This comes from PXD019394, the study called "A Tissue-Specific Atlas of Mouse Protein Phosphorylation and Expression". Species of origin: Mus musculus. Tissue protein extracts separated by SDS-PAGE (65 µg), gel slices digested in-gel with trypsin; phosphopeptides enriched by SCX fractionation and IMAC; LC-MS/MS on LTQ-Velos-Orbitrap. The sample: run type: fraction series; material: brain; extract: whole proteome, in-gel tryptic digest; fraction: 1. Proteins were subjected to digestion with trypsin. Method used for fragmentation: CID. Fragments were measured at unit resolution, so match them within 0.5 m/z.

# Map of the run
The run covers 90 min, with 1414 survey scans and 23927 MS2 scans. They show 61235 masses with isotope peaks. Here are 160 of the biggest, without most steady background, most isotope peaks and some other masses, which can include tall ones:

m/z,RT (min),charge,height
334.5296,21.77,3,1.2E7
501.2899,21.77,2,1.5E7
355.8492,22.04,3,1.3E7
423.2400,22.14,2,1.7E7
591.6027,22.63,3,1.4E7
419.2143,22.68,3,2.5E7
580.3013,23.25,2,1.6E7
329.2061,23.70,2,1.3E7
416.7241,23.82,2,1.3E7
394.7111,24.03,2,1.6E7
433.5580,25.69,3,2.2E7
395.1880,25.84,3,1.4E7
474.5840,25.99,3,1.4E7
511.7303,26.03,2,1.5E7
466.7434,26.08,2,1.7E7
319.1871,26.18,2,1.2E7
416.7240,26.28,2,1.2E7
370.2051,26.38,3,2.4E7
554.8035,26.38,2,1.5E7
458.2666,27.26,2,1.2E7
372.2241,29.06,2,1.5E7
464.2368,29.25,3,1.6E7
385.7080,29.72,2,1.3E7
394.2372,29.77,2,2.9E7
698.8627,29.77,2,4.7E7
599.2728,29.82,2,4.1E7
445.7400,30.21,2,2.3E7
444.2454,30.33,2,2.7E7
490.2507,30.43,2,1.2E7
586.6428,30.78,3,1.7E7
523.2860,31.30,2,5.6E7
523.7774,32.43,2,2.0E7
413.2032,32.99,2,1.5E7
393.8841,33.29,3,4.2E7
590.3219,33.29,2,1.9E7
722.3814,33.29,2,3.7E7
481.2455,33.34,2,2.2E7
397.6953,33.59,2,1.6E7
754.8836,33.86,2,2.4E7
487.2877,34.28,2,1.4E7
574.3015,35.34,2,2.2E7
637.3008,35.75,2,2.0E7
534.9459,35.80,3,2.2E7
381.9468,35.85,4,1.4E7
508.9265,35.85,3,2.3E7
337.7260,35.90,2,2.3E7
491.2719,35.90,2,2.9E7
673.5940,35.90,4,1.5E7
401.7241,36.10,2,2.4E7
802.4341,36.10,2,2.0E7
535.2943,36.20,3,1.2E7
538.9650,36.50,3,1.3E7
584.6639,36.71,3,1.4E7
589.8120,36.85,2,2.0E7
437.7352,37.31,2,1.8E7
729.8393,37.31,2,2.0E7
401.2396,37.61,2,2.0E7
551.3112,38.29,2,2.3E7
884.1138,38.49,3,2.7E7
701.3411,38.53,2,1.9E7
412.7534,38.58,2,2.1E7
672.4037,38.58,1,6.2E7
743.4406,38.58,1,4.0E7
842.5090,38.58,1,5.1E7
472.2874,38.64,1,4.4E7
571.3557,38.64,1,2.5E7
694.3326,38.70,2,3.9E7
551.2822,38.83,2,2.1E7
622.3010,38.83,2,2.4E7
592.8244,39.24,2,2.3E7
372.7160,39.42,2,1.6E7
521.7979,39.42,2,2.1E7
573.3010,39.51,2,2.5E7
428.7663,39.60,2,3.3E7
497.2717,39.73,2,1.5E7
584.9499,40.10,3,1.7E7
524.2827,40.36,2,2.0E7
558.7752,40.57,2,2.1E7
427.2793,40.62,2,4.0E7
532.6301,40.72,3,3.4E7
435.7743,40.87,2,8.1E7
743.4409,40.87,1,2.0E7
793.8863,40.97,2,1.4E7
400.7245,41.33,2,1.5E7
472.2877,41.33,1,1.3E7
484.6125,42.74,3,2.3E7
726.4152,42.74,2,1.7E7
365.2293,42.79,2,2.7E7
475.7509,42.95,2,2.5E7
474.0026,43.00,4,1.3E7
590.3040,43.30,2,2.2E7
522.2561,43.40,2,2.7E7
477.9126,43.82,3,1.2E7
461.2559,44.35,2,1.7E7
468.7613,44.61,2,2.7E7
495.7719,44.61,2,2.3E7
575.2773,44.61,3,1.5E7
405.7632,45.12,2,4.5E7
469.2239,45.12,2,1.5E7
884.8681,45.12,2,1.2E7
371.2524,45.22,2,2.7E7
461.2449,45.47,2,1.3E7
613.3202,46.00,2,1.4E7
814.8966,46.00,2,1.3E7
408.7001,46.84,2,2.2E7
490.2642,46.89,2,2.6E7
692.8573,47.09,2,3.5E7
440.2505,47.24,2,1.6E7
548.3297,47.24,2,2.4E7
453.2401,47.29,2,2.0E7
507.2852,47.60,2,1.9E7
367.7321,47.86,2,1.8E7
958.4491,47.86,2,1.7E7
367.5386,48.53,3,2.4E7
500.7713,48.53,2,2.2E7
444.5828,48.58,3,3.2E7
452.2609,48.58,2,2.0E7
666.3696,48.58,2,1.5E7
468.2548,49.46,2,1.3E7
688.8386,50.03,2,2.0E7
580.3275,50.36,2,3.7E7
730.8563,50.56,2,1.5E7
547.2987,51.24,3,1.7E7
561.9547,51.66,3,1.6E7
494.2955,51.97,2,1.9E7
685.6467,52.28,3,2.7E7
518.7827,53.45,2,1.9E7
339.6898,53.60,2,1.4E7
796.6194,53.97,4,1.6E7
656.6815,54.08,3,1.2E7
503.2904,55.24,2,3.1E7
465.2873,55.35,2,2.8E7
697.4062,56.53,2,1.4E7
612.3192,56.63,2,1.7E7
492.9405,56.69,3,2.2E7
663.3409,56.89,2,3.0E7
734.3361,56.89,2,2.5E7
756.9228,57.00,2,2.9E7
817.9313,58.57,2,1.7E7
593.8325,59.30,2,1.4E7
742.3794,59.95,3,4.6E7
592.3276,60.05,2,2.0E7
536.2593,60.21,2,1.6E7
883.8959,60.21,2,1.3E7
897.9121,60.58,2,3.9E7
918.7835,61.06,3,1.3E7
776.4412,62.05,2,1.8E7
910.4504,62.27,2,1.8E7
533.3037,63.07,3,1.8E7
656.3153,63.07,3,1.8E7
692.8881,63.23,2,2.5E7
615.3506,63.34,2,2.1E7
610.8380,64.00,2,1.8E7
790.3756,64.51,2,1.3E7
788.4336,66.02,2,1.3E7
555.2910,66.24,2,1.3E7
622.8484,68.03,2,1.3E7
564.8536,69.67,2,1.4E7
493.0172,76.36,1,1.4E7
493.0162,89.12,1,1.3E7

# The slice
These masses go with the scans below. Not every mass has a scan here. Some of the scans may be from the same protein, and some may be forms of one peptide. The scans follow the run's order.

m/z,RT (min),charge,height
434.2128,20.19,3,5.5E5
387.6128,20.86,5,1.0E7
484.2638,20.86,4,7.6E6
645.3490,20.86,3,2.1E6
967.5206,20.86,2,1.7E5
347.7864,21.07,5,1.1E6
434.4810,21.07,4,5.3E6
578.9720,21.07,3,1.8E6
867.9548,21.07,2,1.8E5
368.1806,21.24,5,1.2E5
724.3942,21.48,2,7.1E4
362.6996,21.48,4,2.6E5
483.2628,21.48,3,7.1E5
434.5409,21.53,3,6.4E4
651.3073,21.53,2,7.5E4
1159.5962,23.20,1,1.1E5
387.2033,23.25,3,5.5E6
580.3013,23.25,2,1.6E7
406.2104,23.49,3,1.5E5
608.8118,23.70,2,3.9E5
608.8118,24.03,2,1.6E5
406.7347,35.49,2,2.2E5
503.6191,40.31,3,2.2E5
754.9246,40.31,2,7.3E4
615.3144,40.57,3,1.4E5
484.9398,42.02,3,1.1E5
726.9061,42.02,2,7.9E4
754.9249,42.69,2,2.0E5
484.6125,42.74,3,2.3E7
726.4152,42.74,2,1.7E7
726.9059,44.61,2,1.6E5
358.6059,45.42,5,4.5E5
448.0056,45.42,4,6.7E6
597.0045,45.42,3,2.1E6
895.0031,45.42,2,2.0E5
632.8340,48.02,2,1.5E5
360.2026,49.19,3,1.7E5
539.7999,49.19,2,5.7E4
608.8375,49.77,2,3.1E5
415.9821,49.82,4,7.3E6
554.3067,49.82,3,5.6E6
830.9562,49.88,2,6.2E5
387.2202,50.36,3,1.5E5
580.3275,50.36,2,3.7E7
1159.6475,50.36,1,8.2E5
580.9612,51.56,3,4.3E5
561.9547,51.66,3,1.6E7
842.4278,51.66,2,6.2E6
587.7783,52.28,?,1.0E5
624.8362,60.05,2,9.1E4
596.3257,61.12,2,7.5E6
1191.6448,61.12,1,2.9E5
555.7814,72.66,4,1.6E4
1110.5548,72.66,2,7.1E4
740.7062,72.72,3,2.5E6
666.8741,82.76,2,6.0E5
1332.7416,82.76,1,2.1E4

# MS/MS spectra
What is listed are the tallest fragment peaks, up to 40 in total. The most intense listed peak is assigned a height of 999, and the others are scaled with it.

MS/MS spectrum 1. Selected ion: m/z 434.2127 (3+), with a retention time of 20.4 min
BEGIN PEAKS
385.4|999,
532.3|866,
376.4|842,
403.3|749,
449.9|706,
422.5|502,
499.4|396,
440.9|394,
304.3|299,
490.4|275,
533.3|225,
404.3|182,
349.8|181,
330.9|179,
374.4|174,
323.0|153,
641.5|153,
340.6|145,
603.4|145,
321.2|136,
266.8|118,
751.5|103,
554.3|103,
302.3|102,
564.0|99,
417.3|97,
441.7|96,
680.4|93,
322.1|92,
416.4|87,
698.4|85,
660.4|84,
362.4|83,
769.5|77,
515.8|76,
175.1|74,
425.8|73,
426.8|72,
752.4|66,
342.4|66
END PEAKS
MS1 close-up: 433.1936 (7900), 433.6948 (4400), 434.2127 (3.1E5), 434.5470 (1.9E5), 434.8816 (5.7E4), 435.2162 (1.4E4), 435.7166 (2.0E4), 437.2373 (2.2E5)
Suggested sequence: NRAPDSGAEVER (prob. 0.99)
Labelled peaks: y1 at 175.1 | y4²⁺ at 266.8 | y5²⁺ at 302.3 | y2 at 304.3 | b6²⁺ at 321.2 | y6²⁺ at 330.9 | b3 at 342.4 | b7²⁺ at 349.8 | y7²⁺ at 374.4 | b8-H2O²⁺ at 376.4 | b8²⁺ at 385.4 | y3 at 403.3 | y3 iso1 at 404.3 | b9-H2O²⁺ at 440.9 | b9²⁺ at 449.9 | b10-H2O²⁺ at 490.4 | b10²⁺ at 499.4 | y10²⁺ at 515.8 | y4 at 532.3 | y4 iso1 at 533.3 | b5 at 554.3 | b11²⁺ at 564.0 | y5 at 603.4 | b6 at 641.5 | y6 at 660.4 | b7-H2O at 680.4 | b7 at 698.4 | b8 at 769.5

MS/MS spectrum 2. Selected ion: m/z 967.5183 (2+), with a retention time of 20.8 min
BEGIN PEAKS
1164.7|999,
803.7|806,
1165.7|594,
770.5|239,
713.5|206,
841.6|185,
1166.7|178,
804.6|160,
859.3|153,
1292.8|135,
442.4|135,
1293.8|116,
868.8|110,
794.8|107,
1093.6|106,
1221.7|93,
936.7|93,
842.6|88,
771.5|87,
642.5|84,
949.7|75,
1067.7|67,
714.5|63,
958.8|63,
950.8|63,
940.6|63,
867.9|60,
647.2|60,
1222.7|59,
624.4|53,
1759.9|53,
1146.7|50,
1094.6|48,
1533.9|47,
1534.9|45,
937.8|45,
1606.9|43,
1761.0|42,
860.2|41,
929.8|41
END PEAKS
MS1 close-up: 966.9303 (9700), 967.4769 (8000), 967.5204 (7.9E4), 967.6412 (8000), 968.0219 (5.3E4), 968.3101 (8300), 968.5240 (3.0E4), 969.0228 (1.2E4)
Suggested sequence: AKEPSEKPPEKPSKPER (prob. 0.99)
Labelled peaks: b6-H2O at 624.4 | b6 at 642.5 | y11²⁺ at 647.2 | y6 at 713.5 | y6 iso1 at 714.5 | b7 at 770.5 | b7 iso1 at 771.5 | y14-H2O²⁺ at 794.8 | y14²⁺ at 803.7 | y7 at 841.6 | y7 iso1 at 842.6 | y15-H2O²⁺ at 859.3 | y15²⁺ at 867.9 | a9 at 936.7 | precursor-H2O²⁺ at 958.8 | y9 at 1067.7 | b10 at 1093.6 | b10 iso1 at 1094.6 | y10-H2O at 1146.7 | y10 at 1164.7 | y10 iso1 at 1165.7 | b11 at 1221.7 | b11 iso1 at 1222.7 | y11 at 1292.8 | y11 iso1 at 1293.8 | b14 at 1533.9 | b14 iso1 at 1534.9 | b16 at 1759.9 | b16 iso1 at 1761.0

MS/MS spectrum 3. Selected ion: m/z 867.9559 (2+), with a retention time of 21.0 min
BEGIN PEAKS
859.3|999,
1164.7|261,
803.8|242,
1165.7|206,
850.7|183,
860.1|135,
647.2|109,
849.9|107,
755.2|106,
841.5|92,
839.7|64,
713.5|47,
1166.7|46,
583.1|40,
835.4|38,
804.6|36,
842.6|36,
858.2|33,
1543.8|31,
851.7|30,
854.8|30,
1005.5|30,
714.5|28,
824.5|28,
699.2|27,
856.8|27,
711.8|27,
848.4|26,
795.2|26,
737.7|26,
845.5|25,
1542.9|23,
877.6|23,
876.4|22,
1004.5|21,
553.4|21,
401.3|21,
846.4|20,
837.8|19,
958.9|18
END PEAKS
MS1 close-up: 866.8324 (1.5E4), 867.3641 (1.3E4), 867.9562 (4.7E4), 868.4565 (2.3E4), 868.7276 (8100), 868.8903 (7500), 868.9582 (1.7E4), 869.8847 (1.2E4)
Against scan 2, the neutral mass is about 199.12 Da lighter. The peaks in common include scan 2's y6, y7, y10, y11²⁺ and y14²⁺.
Suggested sequence: EPSEKPPEKPSKPER (prob. 0.99)
Labelled peaks: y3 at 401.3 | b5-H2O at 553.4 | y10²⁺ at 583.1 | y11²⁺ at 647.2 | y6 at 713.5 | y6 iso1 at 714.5 | y13²⁺ at 755.2 | y14²⁺ at 803.8 | y7-NH3 at 824.5 | y7 at 841.5 | y7 iso1 at 842.6 | precursor-H2O²⁺ at 859.3 | b8-H2O at 876.4 | b8-NH3 at 877.6 | b9-H2O at 1004.5 | b9-NH3 at 1005.5 | y10 at 1164.7 | y10 iso1 at 1165.7 | b14-H2O at 1542.9 | b14-NH3 at 1543.8

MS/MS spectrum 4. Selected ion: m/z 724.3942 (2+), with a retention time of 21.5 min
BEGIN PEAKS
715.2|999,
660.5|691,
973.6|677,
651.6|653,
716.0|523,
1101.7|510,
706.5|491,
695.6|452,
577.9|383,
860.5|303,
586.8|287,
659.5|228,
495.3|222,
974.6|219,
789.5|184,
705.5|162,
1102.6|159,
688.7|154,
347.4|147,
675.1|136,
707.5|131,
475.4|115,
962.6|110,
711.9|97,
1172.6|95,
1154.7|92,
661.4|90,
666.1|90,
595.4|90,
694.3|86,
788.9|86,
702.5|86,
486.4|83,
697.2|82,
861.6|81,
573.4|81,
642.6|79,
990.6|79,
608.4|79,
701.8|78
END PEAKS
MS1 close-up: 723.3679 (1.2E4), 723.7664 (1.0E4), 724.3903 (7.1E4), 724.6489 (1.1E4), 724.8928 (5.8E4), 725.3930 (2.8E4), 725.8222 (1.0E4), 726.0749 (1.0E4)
Suggested sequence: VRTESSEALKAEK (prob. 0.99)
Labelled peaks: y3 at 347.4 | y4 at 475.4 | b4 at 486.4 | b5 at 573.4 | b12²⁺ at 651.6 | y6 at 659.5 | b6 at 660.5 | b6 iso1 at 661.4 | y12-H2O²⁺ at 666.1 | y12²⁺ at 675.1 | precursor-H2O²⁺ at 715.2 | b7 at 789.5 | b8 at 860.5 | b8 iso1 at 861.6 | y9 at 962.6 | b9 at 973.6 | b9 iso1 at 974.6 | b10 at 1101.7 | b10 iso1 at 1102.6 | b11-H2O at 1154.7 | b11 at 1172.6

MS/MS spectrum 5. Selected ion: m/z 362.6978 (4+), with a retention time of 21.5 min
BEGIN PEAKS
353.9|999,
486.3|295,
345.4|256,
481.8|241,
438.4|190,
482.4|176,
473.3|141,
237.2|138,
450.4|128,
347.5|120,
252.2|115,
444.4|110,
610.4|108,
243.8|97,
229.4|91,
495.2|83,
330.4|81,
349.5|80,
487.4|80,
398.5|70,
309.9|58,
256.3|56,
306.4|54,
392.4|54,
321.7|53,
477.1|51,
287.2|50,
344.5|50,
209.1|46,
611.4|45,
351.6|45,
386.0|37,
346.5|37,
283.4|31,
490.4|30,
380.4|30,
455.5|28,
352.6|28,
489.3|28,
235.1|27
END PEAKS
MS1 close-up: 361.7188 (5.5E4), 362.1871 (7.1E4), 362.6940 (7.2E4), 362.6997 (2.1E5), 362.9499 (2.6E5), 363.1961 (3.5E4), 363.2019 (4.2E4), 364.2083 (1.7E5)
Suggested sequence: VRTESSEALKAEK (prob. 0.98)
Labelled peaks: b4²⁺ at 243.8 | b2 at 256.3 | y6²⁺ at 330.4 | y3 at 347.5 | y8²⁺ at 438.4 | y9²⁺ at 481.8 | b4 at 486.3

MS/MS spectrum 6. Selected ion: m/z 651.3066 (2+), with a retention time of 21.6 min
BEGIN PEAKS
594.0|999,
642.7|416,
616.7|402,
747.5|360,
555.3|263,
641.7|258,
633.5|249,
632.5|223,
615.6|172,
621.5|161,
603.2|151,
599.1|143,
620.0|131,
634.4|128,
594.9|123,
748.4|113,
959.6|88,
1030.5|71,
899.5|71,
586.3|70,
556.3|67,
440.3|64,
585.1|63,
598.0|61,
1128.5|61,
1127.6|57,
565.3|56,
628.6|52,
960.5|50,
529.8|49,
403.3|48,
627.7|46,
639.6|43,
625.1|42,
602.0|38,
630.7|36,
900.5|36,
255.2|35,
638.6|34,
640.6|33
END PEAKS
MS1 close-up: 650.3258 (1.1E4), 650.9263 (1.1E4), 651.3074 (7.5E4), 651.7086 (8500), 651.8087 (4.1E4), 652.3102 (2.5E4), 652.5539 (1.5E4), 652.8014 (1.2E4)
Suggested sequence: N(+0.98)RAPDSGAEVER (prob. 0.99)
Labelled peaks: b2-NH3 at 255.2 | y3 at 403.3 | b4 at 440.3 | b5 at 555.3 | b5 iso1 at 556.3 | y5-NH3 at 586.3 | y11²⁺ at 594.0 | y5 at 603.2 | precursor-H2O²⁺ at 642.7 | y7 at 747.5 | y7 iso1 at 748.4 | b9 at 899.5 | b9 iso1 at 900.5 | y9 at 959.6 | y9 iso1 at 960.5 | y10 at 1030.5 | b11 at 1127.6

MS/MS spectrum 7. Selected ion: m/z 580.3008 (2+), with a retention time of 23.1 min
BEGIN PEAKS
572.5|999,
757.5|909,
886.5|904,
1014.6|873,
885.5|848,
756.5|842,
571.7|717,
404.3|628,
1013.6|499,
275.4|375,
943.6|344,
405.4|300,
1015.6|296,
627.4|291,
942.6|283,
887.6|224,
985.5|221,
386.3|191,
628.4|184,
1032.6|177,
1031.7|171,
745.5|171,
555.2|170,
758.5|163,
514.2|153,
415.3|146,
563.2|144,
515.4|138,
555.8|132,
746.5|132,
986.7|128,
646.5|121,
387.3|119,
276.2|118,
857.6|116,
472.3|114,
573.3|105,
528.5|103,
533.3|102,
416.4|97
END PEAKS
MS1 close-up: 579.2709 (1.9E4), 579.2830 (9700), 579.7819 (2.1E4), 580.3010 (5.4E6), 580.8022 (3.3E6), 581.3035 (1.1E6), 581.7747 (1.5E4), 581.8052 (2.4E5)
Suggested sequence: REEVLEEGAK (prob. 0.99)
Labelled peaks: y3 at 275.4 | y4-H2O at 386.3 | y4 at 404.3 | b3 at 415.3 | b4 at 514.2 | y5 at 533.3 | precursor-H2O²⁺ at 571.7 | b5 at 627.4 | y6 at 646.5 | y7 at 745.5 | b6 at 756.5 | a7 or y8-NH3 at 857.6 | b7 at 885.5 | b8 at 942.6 | y9-H2O at 985.5 | y9-H2O iso1 at 986.7 | b9 at 1013.6

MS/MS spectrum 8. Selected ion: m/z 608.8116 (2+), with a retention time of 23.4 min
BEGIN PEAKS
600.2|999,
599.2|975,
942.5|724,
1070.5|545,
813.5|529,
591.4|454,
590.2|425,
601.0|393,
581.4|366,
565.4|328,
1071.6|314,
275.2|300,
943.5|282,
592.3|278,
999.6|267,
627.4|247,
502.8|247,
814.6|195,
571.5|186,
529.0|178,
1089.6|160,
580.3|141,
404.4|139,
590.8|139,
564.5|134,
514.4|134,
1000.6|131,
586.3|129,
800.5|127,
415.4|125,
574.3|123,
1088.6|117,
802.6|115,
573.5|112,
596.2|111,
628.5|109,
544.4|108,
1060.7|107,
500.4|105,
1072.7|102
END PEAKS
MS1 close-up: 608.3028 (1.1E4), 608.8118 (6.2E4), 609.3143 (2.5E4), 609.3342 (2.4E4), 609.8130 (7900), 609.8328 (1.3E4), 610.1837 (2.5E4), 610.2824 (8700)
Against scan 7, the neutral mass is about 57.02 Da heavier. The peaks in common include scan 7's b3, b4, b5, y3 and y4. Moved by the same mass: that scan's b6 to 813.5, b7 to 942.5, b8 to 999.6, b9 to 1070.5, y5 to 590.2.
Suggested sequence: REEVLE(+57.02)EGAK (prob. 0.75)
Labelled peaks: y3 at 275.2 | y4 at 404.4 | b3 at 415.4 | b8²⁺ at 500.4 | b4 at 514.4 | y5 at 590.2 | precursor-H2O²⁺ at 600.2 | b5 at 627.4 | b5 iso1 at 628.5 | y7 at 802.6 | b6 at 813.5 | b6 iso1 at 814.6 | b7 at 942.5 | b7 iso1 at 943.5 | b8 at 999.6 | b8 iso1 at 1000.6 | b9 at 1070.5 | b9 iso1 at 1071.6

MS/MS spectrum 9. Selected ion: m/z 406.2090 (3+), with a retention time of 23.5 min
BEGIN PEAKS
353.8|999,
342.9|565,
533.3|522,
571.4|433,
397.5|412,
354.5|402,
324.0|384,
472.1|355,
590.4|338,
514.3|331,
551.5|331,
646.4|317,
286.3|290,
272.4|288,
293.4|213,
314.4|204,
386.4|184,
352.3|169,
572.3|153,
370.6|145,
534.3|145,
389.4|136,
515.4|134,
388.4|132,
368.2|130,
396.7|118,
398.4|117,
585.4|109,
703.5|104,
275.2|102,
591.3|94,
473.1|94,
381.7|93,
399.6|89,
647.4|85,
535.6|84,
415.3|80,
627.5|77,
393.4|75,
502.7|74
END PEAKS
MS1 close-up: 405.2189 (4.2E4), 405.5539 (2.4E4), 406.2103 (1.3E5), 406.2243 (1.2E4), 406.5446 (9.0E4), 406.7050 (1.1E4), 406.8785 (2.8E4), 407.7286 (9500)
Suggested sequence: no peptide assigned

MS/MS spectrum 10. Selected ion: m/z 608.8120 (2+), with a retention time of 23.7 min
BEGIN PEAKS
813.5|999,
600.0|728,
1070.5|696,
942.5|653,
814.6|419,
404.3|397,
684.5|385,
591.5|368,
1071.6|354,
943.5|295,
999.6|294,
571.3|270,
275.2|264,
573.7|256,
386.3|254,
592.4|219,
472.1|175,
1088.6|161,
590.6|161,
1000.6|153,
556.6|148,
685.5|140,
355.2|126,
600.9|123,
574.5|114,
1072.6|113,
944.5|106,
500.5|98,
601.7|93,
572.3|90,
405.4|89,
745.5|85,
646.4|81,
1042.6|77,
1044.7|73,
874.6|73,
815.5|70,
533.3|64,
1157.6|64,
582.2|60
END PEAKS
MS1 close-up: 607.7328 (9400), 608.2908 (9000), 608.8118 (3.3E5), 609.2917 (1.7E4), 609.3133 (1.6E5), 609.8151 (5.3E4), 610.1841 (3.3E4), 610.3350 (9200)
Suggested sequence: RE(+57.02)EVLEEGAK (prob. 0.45); REE(+57.02)VLEEGAK (prob. 0.20); (+57.02)-REEVLEEGAK (prob. 0.10)
Labelled peaks, taking the likeliest candidate: y3 at 275.2 | y4-H2O at 386.3 | y4 at 404.3 | y4 iso1 at 405.4 | b8²⁺ at 500.5 | y5 at 533.3 | b4 at 571.3 | b4 iso1 at 572.3 | precursor-H2O²⁺ at 600.0 | y6 at 646.4 | b5 at 684.5 | b5 iso1 at 685.5 | y7 at 745.5 | b6 at 813.5 | b6 iso1 at 814.6 | y8 at 874.6 | b7 at 942.5 | b7 iso1 at 943.5 | b8 at 999.6 | b8 iso1 at 1000.6 | b9 at 1070.5 | b9 iso1 at 1071.6

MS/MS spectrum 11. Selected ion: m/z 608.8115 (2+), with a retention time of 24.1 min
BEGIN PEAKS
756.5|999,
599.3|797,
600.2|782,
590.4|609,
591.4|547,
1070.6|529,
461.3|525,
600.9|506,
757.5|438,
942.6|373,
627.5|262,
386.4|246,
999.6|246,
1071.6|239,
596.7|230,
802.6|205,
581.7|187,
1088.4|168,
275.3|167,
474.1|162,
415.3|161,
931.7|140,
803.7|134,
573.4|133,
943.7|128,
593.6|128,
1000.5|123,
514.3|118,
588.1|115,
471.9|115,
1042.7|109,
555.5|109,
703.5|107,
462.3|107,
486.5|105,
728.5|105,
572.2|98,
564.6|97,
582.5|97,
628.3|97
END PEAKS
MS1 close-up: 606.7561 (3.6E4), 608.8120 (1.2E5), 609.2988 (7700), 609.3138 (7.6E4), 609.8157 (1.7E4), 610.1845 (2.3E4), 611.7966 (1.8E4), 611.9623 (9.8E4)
Compared with scan 7, this peptide measures about 57.02 Da heavier. Shared peaks include that scan's b3, b4, b5, b6 and y3. Shifted by that mass: scan 7's b7 to 942.6, b8 to 999.6, b9 to 1070.6, y4 to 461.3, y5 to 590.4.
Suggested sequence: REEVLEE(+57.02)GAK (prob. 0.90)
Labelled peaks: y3 at 275.3 | b3 at 415.3 | y4 at 461.3 | y4 iso1 at 462.3 | b7²⁺ at 471.9 | b4 at 514.3 | y5-NH3 at 573.4 | y5 at 590.4 | b5 at 627.5 | b5 iso1 at 628.3 | y6 at 703.5 | a6 at 728.5 | b6 at 756.5 | b6 iso1 at 757.5 | y7 at 802.6 | y7 iso1 at 803.7 | y8 at 931.7 | b7 at 942.6 | b7 iso1 at 943.7 | b8 at 999.6 | b8 iso1 at 1000.5 | y9-H2O or a9 at 1042.7 | b9 at 1070.6 | b9 iso1 at 1071.6

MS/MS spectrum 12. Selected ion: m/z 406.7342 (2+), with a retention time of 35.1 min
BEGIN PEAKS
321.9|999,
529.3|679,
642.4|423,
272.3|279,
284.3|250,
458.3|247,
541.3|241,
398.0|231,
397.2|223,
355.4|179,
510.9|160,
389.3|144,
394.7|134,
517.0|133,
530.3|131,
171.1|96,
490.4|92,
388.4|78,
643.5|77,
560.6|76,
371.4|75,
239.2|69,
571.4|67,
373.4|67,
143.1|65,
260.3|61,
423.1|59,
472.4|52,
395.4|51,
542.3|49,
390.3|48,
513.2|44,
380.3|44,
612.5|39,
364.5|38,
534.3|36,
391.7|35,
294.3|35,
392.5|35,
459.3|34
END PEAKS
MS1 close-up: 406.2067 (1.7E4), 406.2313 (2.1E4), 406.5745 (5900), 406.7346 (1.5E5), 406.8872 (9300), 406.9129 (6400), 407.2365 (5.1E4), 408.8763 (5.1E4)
Suggested sequence: GLLAE(+57.02)PR (prob. 0.90)
Labelled peaks: a2 at 143.1 | b2 at 171.1 | y2 at 272.3 | b3 at 284.3 | y5²⁺ at 321.9 | b4 at 355.4 | precursor-H2O²⁺ at 398.0 | y3 at 458.3 | y3 iso1 at 459.3 | y4 at 529.3 | y4 iso1 at 530.3 | b5 at 541.3 | b5 iso1 at 542.3 | y5 at 642.4 | y5 iso1 at 643.5

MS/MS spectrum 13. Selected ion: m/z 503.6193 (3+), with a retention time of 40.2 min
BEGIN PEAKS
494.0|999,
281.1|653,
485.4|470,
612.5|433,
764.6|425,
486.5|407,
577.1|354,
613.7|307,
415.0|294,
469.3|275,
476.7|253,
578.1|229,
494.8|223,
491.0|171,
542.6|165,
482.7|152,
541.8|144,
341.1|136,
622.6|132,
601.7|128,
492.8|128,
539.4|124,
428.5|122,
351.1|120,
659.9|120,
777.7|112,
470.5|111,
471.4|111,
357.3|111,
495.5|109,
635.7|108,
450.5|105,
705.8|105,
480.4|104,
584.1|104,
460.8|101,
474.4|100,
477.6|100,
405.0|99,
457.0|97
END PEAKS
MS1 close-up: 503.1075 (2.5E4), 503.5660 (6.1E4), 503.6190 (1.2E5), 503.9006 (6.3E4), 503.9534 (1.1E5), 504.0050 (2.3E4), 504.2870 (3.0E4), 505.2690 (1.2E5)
Suggested sequence: (+57.02)-DLAAGAVPANLKPSK (prob. 0.25); D(+57.02)LAAGAVPANLKPSK (prob. 0.15)
Labelled peaks, taking the likeliest candidate: b3 at 357.3 | b10²⁺ at 469.3 | b5 at 485.4 | y12²⁺ at 577.1 | y13²⁺ at 612.5

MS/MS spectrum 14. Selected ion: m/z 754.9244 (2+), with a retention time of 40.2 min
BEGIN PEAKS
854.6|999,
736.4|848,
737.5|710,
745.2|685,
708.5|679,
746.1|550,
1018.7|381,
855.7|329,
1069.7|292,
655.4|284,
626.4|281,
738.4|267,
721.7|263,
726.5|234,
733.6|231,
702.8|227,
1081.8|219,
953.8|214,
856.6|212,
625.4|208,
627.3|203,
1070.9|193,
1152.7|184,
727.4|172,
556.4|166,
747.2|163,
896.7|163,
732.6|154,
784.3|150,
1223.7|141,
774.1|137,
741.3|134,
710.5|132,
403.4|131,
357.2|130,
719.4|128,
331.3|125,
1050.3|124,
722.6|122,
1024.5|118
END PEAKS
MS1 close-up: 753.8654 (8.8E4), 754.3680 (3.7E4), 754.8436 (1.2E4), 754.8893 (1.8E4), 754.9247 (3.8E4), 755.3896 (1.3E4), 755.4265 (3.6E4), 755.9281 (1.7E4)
Suggested sequence: D(+57.02)LAAGAVPANLKPSK (prob. 0.45); (+57.02)-DLAAGAVPANLKPSK (prob. 0.30)
Labelled peaks, taking the likeliest candidate: y3 at 331.3 | b3 at 357.2 | b6 at 556.4 | b7 at 655.4 | y8 at 854.6 | y8 iso1 at 855.7 | y9 at 953.8 | y10 at 1024.5 | y11 at 1081.8 | y12 at 1152.7 | y13 at 1223.7

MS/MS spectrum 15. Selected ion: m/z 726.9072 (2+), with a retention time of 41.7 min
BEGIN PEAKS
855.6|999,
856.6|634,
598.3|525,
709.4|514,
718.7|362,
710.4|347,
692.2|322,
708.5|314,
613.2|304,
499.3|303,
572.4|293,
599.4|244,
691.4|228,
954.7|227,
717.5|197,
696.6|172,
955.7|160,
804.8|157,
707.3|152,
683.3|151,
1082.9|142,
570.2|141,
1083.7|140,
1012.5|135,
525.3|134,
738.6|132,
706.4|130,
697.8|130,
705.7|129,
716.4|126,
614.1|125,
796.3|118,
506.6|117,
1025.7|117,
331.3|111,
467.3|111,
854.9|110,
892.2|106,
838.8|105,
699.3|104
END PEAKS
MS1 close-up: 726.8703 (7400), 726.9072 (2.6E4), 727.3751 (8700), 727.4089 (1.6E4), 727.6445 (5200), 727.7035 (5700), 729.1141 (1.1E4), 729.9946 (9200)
Suggested sequence: DLAAGAVPAN(+0.98)LKPSK (prob. 0.95)
Labelled peaks: y3 at 331.3 | b6 at 499.3 | y5 at 572.4 | b7 at 598.3 | b7 iso1 at 599.4 | y13²⁺ at 613.2 | y8 at 855.6 | y8 iso1 at 856.6 | y9 at 954.7 | y9 iso1 at 955.7 | y10 at 1025.7

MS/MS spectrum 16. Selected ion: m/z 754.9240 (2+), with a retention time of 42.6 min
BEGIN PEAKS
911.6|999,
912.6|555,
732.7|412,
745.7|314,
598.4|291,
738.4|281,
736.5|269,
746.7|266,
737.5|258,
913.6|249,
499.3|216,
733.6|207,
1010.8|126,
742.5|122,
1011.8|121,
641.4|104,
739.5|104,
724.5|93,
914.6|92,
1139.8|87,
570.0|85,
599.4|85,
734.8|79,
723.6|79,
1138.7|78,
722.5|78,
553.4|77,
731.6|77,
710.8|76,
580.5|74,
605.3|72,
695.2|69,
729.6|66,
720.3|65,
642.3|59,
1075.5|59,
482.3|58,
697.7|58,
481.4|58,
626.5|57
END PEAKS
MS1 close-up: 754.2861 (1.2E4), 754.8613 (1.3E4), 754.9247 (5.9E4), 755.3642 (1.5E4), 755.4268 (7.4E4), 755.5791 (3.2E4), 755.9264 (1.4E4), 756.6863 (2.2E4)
Suggested sequence: DLAAGAVPANLK(+57.02)PSK (prob. 0.30)
Labelled peaks: b6-H2O at 481.4 | b6-NH3 at 482.3 | b6 at 499.3 | y11²⁺ at 570.0 | b7-H2O at 580.5 | b7 at 598.4 | b7 iso1 at 599.4 | y12²⁺ at 605.3 | y14²⁺ at 697.7 | a9 at 738.4 | precursor-H2O²⁺ at 745.7 | y8 at 911.6 | y8 iso1 at 912.6 | y9 at 1010.8 | y11 at 1138.7

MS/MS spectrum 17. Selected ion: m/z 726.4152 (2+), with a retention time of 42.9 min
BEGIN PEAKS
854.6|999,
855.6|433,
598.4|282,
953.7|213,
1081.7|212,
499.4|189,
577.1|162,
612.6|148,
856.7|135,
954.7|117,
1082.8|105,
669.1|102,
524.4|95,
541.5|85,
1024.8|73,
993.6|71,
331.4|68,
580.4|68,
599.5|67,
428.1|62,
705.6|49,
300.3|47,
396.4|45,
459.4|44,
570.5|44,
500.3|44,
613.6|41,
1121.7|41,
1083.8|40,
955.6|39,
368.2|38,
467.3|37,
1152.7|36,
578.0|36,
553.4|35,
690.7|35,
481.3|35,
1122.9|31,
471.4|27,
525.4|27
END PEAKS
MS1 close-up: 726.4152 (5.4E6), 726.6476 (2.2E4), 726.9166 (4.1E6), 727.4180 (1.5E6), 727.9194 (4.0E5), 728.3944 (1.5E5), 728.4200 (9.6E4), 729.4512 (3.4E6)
Against scan 15, this peptide measures about 0.98 Da lighter. Shared peaks include scan 15's b6, b7 and y3.
Suggested sequence: DLAAGAVPANLKPSK (prob. 0.99)
Labelled peaks: b3 at 300.3 | y3 at 331.4 | y8²⁺ at 428.1 | y4 at 459.4 | a6 at 471.4 | b6-H2O at 481.3 | b6 at 499.4 | b6 iso1 at 500.3 | y11²⁺ at 541.5 | a7 at 570.5 | y12²⁺ at 577.1 | b7-H2O at 580.4 | b7 at 598.4 | b7 iso1 at 599.5 | y13²⁺ at 612.6 | y14²⁺ at 669.1 | y8 at 854.6 | y8 iso1 at 855.6 | y9 at 953.7 | y9 iso1 at 954.7 | b11 at 993.6 | y10 at 1024.8 | y11 at 1081.7 | y11 iso1 at 1082.8 | b12 at 1121.7 | b12 iso1 at 1122.9 | y12 at 1152.7

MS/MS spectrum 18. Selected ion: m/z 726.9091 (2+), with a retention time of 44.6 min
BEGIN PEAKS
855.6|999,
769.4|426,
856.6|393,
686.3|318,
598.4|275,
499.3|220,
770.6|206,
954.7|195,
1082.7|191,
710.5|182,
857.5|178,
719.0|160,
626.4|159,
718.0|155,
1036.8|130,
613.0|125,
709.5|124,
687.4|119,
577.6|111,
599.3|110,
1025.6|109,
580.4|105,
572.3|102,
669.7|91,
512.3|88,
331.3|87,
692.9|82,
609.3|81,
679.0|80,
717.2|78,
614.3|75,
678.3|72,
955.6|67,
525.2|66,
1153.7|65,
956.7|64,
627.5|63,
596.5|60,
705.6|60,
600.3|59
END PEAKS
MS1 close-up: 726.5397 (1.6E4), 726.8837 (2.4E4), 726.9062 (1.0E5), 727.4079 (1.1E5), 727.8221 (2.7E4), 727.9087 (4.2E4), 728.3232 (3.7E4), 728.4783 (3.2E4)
The same precursor as scan 15, but 3 min later. Recurring here: that scan's b6, b7, y3, y5, y8, y9, y10 and y13²⁺.
Suggested sequence: DLAAGAVPAN(+0.98)LKPSK (prob. 0.90)
Labelled peaks: y3 at 331.3 | b6 at 499.3 | y5 at 572.3 | y12²⁺ at 577.6 | b7-H2O at 580.4 | b7 at 598.4 | b7 iso1 at 599.3 | y13²⁺ at 613.0 | y14²⁺ at 669.7 | b8-NH3 at 678.3 | y6 at 687.4 | precursor-H2O²⁺ at 718.0 | y8 at 855.6 | y8 iso1 at 856.6 | y9 at 954.7 | y9 iso1 at 955.6 | y10 at 1025.6 | y11 at 1082.7 | y12 at 1153.7

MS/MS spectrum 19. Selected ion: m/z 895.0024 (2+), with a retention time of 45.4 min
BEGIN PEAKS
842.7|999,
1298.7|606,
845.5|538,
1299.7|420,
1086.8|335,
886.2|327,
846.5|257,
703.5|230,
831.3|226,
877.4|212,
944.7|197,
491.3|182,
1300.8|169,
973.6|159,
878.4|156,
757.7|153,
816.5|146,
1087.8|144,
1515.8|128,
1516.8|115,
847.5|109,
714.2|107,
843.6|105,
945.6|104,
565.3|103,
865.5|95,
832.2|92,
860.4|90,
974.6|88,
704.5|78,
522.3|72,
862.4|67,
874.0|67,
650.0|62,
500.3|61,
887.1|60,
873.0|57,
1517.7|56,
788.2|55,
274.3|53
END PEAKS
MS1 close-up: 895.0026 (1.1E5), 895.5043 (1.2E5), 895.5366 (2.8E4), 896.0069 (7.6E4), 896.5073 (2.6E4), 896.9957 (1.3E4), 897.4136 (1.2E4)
Suggested sequence: KFSKPDLKPFTPEVR (prob. 0.99)
Labelled peaks: y2 at 274.3 | b4 at 491.3 | y4 at 500.3 | y11²⁺ at 650.0 | b6 at 703.5 | b6 iso1 at 704.5 | y12²⁺ at 714.2 | y13²⁺ at 757.7 | b7 at 816.5 | y14²⁺ at 831.3 | y7 at 845.5 | y7 iso1 at 846.5 | precursor-H2O²⁺ at 886.2 | b8 at 944.7 | b8 iso1 at 945.6 | y8 at 973.6 | y8 iso1 at 974.6 | y9 at 1086.8 | y9 iso1 at 1087.8 | y11 at 1298.7 | y11 iso1 at 1299.7 | b13 at 1515.8 | b13 iso1 at 1516.8

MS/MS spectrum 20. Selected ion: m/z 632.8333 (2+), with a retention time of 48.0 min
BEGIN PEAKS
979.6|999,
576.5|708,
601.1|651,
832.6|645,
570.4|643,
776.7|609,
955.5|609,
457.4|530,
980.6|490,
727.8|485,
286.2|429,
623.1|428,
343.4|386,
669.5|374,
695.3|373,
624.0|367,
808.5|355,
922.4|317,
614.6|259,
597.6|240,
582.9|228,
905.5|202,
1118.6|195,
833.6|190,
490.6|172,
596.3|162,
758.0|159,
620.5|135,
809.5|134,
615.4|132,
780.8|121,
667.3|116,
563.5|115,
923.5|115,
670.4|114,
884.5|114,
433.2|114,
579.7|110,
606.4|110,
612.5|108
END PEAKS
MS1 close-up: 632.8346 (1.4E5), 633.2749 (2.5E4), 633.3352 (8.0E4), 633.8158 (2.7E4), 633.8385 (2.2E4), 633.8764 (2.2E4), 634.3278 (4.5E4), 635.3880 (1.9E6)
Suggested sequence: LD(+57.02)M(+15.99)YVLNPVK (prob. 0.80); (+57.02)-LDM(+15.99)YVLNPVK (prob. 0.05)
Labelled peaks, taking the likeliest candidate: b2 at 286.2 | y3 at 343.4 | b3 at 433.2 | y4 at 457.4 | y8²⁺ at 490.6 | y5 at 570.4 | y9²⁺ at 576.5 | b4 at 596.3 | a5 at 667.3 | y6 at 669.5 | y6 iso1 at 670.4 | b5 at 695.3 | b6 at 808.5 | b6 iso1 at 809.5 | y7 at 832.6 | y7 iso1 at 833.6 | b7-NH3 at 905.5 | b7 at 922.4 | b7 iso1 at 923.5 | y8 at 979.6 | y8 iso1 at 980.6 | b9 at 1118.6

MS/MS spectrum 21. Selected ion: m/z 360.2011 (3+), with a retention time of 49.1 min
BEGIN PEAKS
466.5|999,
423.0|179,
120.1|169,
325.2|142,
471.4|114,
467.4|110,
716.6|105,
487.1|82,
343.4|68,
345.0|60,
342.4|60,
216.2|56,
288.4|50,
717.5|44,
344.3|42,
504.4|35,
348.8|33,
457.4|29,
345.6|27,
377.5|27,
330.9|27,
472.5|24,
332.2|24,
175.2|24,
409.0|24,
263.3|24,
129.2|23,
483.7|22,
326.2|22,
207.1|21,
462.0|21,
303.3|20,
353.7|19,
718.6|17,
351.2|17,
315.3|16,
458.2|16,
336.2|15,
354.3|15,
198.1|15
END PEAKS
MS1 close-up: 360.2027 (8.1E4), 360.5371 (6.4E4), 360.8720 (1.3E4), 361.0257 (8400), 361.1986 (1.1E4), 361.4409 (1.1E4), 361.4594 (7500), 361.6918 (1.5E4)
Suggested sequence: FSKPDLKPF (prob. 0.95)
Labelled peaks: F immonium at 120.1 | a2 at 207.1 | y2 at 263.3 | b5²⁺ at 288.4 | y7²⁺ at 423.0 | y8²⁺ at 466.5 | y4-NH3 at 487.1 | y4 at 504.4 | y6 at 716.6 | y6 iso1 at 717.5

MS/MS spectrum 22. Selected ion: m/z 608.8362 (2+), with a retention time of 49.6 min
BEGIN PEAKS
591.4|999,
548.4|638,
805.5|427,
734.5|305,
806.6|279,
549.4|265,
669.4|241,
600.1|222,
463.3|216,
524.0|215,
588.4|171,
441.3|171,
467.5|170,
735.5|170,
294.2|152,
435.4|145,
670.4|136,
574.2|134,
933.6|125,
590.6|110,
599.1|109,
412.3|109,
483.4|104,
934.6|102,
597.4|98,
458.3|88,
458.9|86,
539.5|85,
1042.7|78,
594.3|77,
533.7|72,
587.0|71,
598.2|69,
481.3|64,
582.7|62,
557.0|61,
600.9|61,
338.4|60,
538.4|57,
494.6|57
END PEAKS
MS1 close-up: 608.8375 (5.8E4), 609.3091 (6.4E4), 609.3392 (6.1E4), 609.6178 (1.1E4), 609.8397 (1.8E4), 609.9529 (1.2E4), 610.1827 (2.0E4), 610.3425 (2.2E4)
Suggested sequence: LGIQAE(+57.02)PLYR (prob. 0.90)
Labelled peaks: y2 at 338.4 | b4 at 412.3 | y7-H2O²⁺ at 458.3 | y7²⁺ at 467.5 | b5 at 483.4 | y8²⁺ at 524.0 | y4 at 548.4 | y4 iso1 at 549.4 | precursor-H2O²⁺ at 600.1 | b6 at 669.4 | b6 iso1 at 670.4 | y5 at 734.5 | y5 iso1 at 735.5 | y6 at 805.5 | y6 iso1 at 806.6 | y7 at 933.6 | b9 at 1042.7

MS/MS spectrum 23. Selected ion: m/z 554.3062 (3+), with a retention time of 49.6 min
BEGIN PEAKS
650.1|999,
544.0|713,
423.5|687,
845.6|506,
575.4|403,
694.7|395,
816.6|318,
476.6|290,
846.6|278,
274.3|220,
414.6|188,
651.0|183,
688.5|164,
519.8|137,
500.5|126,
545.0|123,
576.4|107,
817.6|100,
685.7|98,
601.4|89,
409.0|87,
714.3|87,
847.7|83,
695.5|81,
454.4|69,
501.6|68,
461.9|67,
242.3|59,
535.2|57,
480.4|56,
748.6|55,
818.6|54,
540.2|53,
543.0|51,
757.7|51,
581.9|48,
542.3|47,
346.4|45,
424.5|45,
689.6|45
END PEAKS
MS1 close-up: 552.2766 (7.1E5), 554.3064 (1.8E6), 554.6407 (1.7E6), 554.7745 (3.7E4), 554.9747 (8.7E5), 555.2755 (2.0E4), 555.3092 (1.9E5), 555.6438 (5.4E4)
Relative to scan 19, the neutral mass is about 128.09 Da lighter. Shared peaks include that scan's y2, y4, y7, y11²⁺, y12²⁺ and y13²⁺. Shifted by that mass: scan 19's b6 to 575.4 (b5 here), b7 to 688.5 (b6 here), b8 to 816.6 (b7 here).
Suggested sequence: FSKPDLKPFTPEVR (prob. 0.99)
Labelled peaks: y2 at 274.3 | b7²⁺ at 409.0 | y7²⁺ at 423.5 | y12³⁺ at 476.6 | y4 at 500.5 | y9²⁺ at 544.0 | b5 at 575.4 | b5 iso1 at 576.4 | y5 at 601.4 | y11²⁺ at 650.1 | b6 at 688.5 | b6 iso1 at 689.6 | b12²⁺ at 694.7 | y12²⁺ at 714.3 | y13²⁺ at 757.7 | b7 at 816.6 | b7 iso1 at 817.6 | y7 at 845.6 | y7 iso1 at 846.6

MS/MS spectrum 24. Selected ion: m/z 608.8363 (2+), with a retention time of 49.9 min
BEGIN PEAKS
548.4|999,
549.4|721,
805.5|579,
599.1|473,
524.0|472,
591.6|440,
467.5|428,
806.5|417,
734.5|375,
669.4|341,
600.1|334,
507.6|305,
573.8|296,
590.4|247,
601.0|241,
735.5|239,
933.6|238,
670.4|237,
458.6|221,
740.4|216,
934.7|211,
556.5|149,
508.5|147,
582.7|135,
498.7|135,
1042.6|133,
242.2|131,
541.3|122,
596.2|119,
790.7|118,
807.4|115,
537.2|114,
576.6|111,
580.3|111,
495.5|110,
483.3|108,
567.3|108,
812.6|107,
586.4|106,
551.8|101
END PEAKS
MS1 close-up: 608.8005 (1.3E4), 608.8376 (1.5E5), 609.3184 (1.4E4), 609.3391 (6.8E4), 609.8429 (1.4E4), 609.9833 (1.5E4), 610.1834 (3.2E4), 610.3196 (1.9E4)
The same precursor as scan 22 and at about the same time. Shared peaks include scan 22's b6, b9, y4, y5, y6, y7, y7²⁺ and y8²⁺.
Suggested sequence: LGIQAE(+57.02)PLYR (prob. 0.90)
Labelled peaks: y7²⁺ at 467.5 | b5 at 483.3 | y8²⁺ at 524.0 | y4 at 548.4 | b6 at 669.4 | y5 at 734.5 | y6 at 805.5 | y7 at 933.6 | b9 at 1042.6

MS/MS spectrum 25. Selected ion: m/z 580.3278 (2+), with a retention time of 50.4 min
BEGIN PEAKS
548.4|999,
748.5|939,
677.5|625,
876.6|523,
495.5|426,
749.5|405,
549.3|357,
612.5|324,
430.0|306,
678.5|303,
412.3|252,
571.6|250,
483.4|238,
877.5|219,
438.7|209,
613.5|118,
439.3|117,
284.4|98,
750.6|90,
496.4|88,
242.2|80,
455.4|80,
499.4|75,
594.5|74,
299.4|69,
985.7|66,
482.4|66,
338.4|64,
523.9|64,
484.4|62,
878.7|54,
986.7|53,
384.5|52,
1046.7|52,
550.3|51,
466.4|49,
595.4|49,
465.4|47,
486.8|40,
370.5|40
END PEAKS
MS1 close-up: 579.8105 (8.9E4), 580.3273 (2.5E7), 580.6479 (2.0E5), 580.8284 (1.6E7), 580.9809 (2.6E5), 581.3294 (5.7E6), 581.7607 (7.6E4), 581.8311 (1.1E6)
Relative to scan 22, the neutral mass is about 57.02 Da lighter. Recurring here: that scan's b4, b5, y2 and y4. Shifted by that mass: that scan's b6 to 612.5, b9 to 985.7, y5 to 677.5, y6 to 748.5, y7 to 876.6.
Suggested sequence: LGIQAEPLYR (prob. 0.99)
Labelled peaks: b3 at 284.4 | y2 at 338.4 | a4 at 384.5 | b4 at 412.3 | y7-H2O²⁺ at 430.0 | y7²⁺ at 438.7 | a5 at 455.4 | b5-H2O at 465.4 | b5-NH3 at 466.4 | b5 at 483.4 | b5 iso1 at 484.4 | y8²⁺ at 495.5 | y9²⁺ at 523.9 | y4 at 548.4 | y4 iso1 at 549.3 | precursor-H2O²⁺ at 571.6 | b6-H2O at 594.5 | b6 at 612.5 | b6 iso1 at 613.5 | y5 at 677.5 | y5 iso1 at 678.5 | y6 at 748.5 | y6 iso1 at 749.5 | y7 at 876.6 | y7 iso1 at 877.5 | b9 at 985.7 | b9 iso1 at 986.7 | y9 at 1046.7

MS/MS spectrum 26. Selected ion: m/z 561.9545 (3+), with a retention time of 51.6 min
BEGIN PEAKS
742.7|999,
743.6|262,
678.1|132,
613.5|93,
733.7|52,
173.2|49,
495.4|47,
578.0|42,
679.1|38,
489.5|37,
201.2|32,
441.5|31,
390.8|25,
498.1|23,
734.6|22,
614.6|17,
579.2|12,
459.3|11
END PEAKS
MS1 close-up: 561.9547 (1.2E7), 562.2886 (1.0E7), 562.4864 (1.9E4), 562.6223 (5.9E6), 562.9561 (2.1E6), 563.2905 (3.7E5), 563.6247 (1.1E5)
Suggested sequence: SIEEAC(+57.02)LTLQHLNR (prob. 0.99)
Labelled peaks: a2 at 173.2 | b2 at 201.2 | y6²⁺ at 390.8 | y7²⁺ at 441.5 | b4 at 459.3 | y12³⁺ at 495.4 | y8²⁺ at 498.1 | y9²⁺ at 578.0 | y10²⁺ at 613.5 | y11²⁺ at 678.1 | y12²⁺ at 742.7

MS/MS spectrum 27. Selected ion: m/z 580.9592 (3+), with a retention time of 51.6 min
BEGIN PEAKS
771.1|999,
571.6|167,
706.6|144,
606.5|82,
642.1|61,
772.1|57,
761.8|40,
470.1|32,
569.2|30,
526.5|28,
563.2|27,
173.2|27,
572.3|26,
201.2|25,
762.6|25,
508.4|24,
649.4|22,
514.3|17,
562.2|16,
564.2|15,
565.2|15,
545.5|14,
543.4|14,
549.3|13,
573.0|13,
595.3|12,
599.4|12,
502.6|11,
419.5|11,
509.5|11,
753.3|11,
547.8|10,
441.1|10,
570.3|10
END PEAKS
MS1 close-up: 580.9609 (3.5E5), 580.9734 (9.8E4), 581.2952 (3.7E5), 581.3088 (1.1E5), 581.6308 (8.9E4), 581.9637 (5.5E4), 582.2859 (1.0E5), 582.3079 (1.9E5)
Compared with scan 26, this peptide measures about 57.01 Da heavier. The peaks in common include that scan's b2. Moved by the same mass, divided by the ion's charge: scan 26's y7²⁺ to 470.1, y8²⁺ to 526.5, y9²⁺ to 606.5, y10²⁺ to 642.1, y11²⁺ to 706.6.
Suggested sequence: SIEEAC(+57.02)LTLQH(+57.02)LNR (prob. 0.65)
Labelled peaks: a2 at 173.2 | b2 at 201.2 | y7²⁺ at 470.1 | y8²⁺ at 526.5 | y9²⁺ at 606.5 | y10²⁺ at 642.1 | y11²⁺ at 706.6 | y12-H2O²⁺ at 761.8 | y12²⁺ at 771.1

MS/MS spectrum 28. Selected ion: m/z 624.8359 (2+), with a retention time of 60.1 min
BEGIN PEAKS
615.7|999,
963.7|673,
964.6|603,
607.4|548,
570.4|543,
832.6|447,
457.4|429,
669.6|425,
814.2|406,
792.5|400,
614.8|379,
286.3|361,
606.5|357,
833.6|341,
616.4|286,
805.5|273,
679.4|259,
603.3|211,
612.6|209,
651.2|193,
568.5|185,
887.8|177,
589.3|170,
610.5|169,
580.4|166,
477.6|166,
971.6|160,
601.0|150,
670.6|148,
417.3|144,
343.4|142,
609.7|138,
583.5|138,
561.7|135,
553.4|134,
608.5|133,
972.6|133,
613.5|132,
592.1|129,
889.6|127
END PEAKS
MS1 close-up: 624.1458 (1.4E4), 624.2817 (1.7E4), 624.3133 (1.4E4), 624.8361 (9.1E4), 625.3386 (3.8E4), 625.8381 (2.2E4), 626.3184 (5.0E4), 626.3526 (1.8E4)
Suggested sequence: LD(+57.02)MYVLNPVK (prob. 0.75); (+57.02)-LDMYVLNPVK (prob. 0.15)
Labelled peaks, taking the likeliest candidate: b2 at 286.3 | y3 at 343.4 | b3 at 417.3 | y4 at 457.4 | y9²⁺ at 568.5 | y5 at 570.4 | b4 at 580.4 | precursor-H2O²⁺ at 615.7 | y6 at 669.6 | y6 iso1 at 670.6 | b5 at 679.4 | b6 at 792.5 | y7 at 832.6 | b7-NH3 at 889.6 | y8 at 963.7

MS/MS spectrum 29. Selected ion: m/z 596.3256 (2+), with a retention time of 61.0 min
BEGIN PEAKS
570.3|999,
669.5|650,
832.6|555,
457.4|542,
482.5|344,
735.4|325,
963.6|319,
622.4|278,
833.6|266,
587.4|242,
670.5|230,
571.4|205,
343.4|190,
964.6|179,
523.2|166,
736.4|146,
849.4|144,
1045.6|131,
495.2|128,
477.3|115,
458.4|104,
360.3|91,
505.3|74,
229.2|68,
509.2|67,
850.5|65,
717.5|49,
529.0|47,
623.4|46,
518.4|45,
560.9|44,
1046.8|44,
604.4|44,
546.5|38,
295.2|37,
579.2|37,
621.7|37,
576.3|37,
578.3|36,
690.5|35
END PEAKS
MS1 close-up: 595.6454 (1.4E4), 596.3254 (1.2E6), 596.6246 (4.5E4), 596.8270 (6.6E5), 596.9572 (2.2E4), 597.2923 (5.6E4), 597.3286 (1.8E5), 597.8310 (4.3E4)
Suggested sequence: LDMYVLNPVK (prob. 0.99)
Labelled peaks: b2 at 229.2 | y3 at 343.4 | b3 at 360.3 | y4 at 457.4 | y4 iso1 at 458.4 | y8²⁺ at 482.5 | a4 at 495.2 | b4-H2O at 505.3 | b4 at 523.2 | y5 at 570.3 | y5 iso1 at 571.4 | precursor-H2O²⁺ at 587.4 | b5-H2O at 604.4 | b5 at 622.4 | b5 iso1 at 623.4 | y6 at 669.5 | y6 iso1 at 670.5 | b6-H2O at 717.5 | b6 at 735.4 | b6 iso1 at 736.4 | y7 at 832.6 | y7 iso1 at 833.6 | b7 at 849.4 | b7 iso1 at 850.5 | y8 at 963.6 | y8 iso1 at 964.6 | b9 at 1045.6

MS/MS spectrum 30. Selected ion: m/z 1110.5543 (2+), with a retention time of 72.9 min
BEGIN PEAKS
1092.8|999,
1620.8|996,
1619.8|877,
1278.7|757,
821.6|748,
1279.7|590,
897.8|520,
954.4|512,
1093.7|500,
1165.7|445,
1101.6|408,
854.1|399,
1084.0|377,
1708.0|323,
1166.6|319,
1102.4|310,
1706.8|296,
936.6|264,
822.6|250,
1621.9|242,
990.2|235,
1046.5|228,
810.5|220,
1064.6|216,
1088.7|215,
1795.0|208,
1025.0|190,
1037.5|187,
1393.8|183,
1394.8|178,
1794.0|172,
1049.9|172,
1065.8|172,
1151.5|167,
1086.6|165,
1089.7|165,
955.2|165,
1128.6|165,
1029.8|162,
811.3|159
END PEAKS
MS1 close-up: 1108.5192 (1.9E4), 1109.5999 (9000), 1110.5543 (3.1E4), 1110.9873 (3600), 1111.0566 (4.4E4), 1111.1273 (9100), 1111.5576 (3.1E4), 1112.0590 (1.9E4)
Suggested sequence: ELALSSPEDLTQDFEELKR (prob. 0.99)
Labelled peaks: y13²⁺ or b8-NH3 at 810.5 | y6 at 821.6 | y6 iso1 at 822.6 | y14²⁺ at 854.1 | y15²⁺ at 897.8 | y7 at 936.6 | y16²⁺ at 954.4 | b10-H2O at 1037.5 | y8 at 1064.6 | y8 iso1 at 1065.8 | precursor-H2O²⁺ at 1101.6 | y9 at 1165.7 | y9 iso1 at 1166.6 | y10 at 1278.7 | y10 iso1 at 1279.7 | y11 at 1393.8 | y11 iso1 at 1394.8 | y13 at 1619.8 | y13 iso1 at 1620.8 | y14 at 1706.8 | y14 iso1 at 1708.0 | y15 at 1794.0 | y15 iso1 at 1795.0

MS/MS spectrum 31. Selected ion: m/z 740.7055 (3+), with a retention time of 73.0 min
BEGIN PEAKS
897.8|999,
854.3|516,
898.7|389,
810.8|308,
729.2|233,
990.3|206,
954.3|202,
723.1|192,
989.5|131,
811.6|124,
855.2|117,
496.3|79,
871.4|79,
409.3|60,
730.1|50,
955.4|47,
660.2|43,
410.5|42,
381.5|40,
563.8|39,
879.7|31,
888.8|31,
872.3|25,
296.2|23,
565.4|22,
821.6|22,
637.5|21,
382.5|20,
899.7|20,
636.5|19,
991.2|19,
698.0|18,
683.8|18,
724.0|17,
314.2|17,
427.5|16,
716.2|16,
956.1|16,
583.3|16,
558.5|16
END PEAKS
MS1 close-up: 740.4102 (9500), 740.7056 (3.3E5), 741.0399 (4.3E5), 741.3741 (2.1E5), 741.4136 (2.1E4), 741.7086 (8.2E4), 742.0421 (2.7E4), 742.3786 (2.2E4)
The same neutral mass as scan 30, in a different charge state and at about the same time. Recurring here: that scan's y6, y14²⁺, y15²⁺ and y16²⁺.
Suggested sequence: ELALSSPEDLTQDFEELKR (prob. 0.90)
Labelled peaks: b3-H2O at 296.2 | b4-H2O at 409.3 | b5-H2O at 496.3 | y17³⁺ at 660.2 | y13²⁺ at 810.8 | y6 at 821.6 | y14²⁺ at 854.3 | y15²⁺ at 897.8 | y16²⁺ at 954.3 | y17²⁺ at 989.5

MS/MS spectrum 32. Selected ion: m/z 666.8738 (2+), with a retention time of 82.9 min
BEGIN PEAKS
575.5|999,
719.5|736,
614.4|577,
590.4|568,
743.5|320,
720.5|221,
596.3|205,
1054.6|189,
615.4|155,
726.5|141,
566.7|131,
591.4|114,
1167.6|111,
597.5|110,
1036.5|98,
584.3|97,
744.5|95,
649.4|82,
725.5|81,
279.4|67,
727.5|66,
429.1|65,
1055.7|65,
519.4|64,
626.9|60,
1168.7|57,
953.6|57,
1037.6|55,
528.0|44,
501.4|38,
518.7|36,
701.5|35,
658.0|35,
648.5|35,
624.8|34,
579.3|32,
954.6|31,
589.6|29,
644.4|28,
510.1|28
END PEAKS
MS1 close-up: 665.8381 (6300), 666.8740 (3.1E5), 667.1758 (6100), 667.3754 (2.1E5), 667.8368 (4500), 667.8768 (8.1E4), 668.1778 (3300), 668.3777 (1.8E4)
Suggested sequence: VVSNTIEPLTLF (prob. 0.99)
Labelled peaks: y2 at 279.4 | b5 at 501.4 | y5 at 590.4 | y5 iso1 at 591.4 | b6-H2O at 596.3 | b6 at 614.4 | b6 iso1 at 615.4 | precursor-H2O²⁺ at 658.0 | y6-H2O at 701.5 | y6 at 719.5 | y6 iso1 at 720.5 | b7-H2O at 725.5 | b7-NH3 at 726.5 | b7-NH3 iso1 at 727.5 | b7 at 743.5 | b7 iso1 at 744.5 | b9 at 953.6 | b9 iso1 at 954.6 | b10-H2O at 1036.5 | b10 at 1054.6 | b10 iso1 at 1055.7 | b11 at 1167.6 | b11 iso1 at 1168.7

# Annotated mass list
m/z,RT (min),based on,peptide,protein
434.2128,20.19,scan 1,NRAPDSGAEVER,Map1a
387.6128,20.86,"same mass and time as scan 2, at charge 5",AKEPSEKPPEKPSKPER,Map1a
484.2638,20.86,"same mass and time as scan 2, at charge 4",AKEPSEKPPEKPSKPER,Map1a
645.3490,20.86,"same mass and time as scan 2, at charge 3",AKEPSEKPPEKPSKPER,Map1a
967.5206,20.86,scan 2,AKEPSEKPPEKPSKPER,Map1a
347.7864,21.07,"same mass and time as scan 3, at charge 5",EPSEKPPEKPSKPER,Map1a
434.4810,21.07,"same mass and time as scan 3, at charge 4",EPSEKPPEKPSKPER,Map1a
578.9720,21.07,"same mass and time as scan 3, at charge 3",EPSEKPPEKPSKPER,Map1a
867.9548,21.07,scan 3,EPSEKPPEKPSKPER,Map1a
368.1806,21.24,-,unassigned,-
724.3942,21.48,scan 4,VRTESSEALKAEK,Map1a
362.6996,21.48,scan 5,VRTESSEALKAEK,Map1a
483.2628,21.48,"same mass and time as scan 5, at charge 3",VRTESSEALKAEK,Map1a
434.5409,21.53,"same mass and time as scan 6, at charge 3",N(+0.98)RAPDSGAEVER,Map1a
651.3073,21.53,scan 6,N(+0.98)RAPDSGAEVER,Map1a
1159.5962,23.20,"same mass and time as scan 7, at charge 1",REEVLEEGAK,Map1a
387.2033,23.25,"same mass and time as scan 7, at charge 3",REEVLEEGAK,Map1a
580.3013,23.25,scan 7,REEVLEEGAK,Map1a
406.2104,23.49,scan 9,unassigned,-
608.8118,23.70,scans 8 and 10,REEVLE(+57.02)EGAK (uncertain),"Map1a, if the peptide is right"
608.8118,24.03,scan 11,REEVLEE(+57.02)GAK,Map1a
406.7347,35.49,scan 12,GLLAE(+57.02)PR,Map1a
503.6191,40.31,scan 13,(+57.02)-DLAAGAVPANLKPSK (only a guess),"Map1a, if the peptide is right"
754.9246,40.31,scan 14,D(+57.02)LAAGAVPANLKPSK (only a guess),"Map1a, if the peptide is right"
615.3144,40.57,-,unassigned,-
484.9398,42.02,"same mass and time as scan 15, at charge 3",DLAAGAVPAN(+0.98)LKPSK,Map1a
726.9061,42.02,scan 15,DLAAGAVPAN(+0.98)LKPSK,Map1a
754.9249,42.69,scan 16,DLAAGAVPANLK(+57.02)PSK (only a guess),"Map1a, if the peptide is right"
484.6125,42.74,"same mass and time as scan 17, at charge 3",DLAAGAVPANLKPSK,Map1a
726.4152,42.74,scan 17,DLAAGAVPANLKPSK,Map1a
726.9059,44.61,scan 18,DLAAGAVPAN(+0.98)LKPSK,Map1a
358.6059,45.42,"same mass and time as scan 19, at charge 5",KFSKPDLKPFTPEVR,Map1a
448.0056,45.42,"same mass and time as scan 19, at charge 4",KFSKPDLKPFTPEVR,Map1a
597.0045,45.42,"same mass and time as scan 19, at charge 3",KFSKPDLKPFTPEVR,Map1a
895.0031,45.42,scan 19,KFSKPDLKPFTPEVR,Map1a
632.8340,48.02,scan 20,LD(+57.02)M(+15.99)YVLNPVK (site uncertain),Map1a
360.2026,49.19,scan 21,FSKPDLKPF,Map1a
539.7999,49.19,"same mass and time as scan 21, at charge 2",FSKPDLKPF,Map1a
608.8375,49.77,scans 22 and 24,LGIQAE(+57.02)PLYR,Map1a
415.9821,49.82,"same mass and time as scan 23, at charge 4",FSKPDLKPFTPEVR,Map1a
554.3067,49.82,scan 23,FSKPDLKPFTPEVR,Map1a
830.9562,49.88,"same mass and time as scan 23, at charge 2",FSKPDLKPFTPEVR,Map1a
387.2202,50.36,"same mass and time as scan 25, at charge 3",LGIQAEPLYR,Map1a
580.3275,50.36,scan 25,LGIQAEPLYR,Map1a
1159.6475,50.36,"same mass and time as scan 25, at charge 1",LGIQAEPLYR,Map1a
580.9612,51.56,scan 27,SIEEAC(+57.02)LTLQH(+57.02)LNR (uncertain),"Map1a, if the peptide is right"
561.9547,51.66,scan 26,SIEEAC(+57.02)LTLQHLNR,Map1a
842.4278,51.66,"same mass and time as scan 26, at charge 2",SIEEAC(+57.02)LTLQHLNR,Map1a
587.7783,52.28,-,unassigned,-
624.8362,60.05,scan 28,LD(+57.02)MYVLNPVK (site uncertain),Map1a
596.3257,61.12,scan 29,LDMYVLNPVK,Map1a
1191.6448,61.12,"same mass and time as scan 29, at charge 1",LDMYVLNPVK,Map1a
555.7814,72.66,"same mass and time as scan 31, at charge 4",ELALSSPEDLTQDFEELKR,Map1a
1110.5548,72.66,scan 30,ELALSSPEDLTQDFEELKR,Map1a
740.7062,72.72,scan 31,ELALSSPEDLTQDFEELKR,Map1a
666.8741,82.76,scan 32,VVSNTIEPLTLF,Map1a
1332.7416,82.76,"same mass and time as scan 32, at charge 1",VVSNTIEPLTLF,Map1a

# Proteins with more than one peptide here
- Scans 1, 2, 3, 4, 5, 6, 7, 11, 12, 15, 17, 18, 19, 20, 21, 22, 23, 24, 25, 26, 28, 29, 30, 31 and 32: 15 peptides of Microtubule-associated protein 1A (Map1a, Q9QYR6). These scans cover residues 155-190, 198-207, 298-312, 337-346, 363-392, 458-472, 522-540, 544-550 and 606-617 of its 2776 residues. Scans 8, 10, 13, 14, 16 and 27 may belong here too.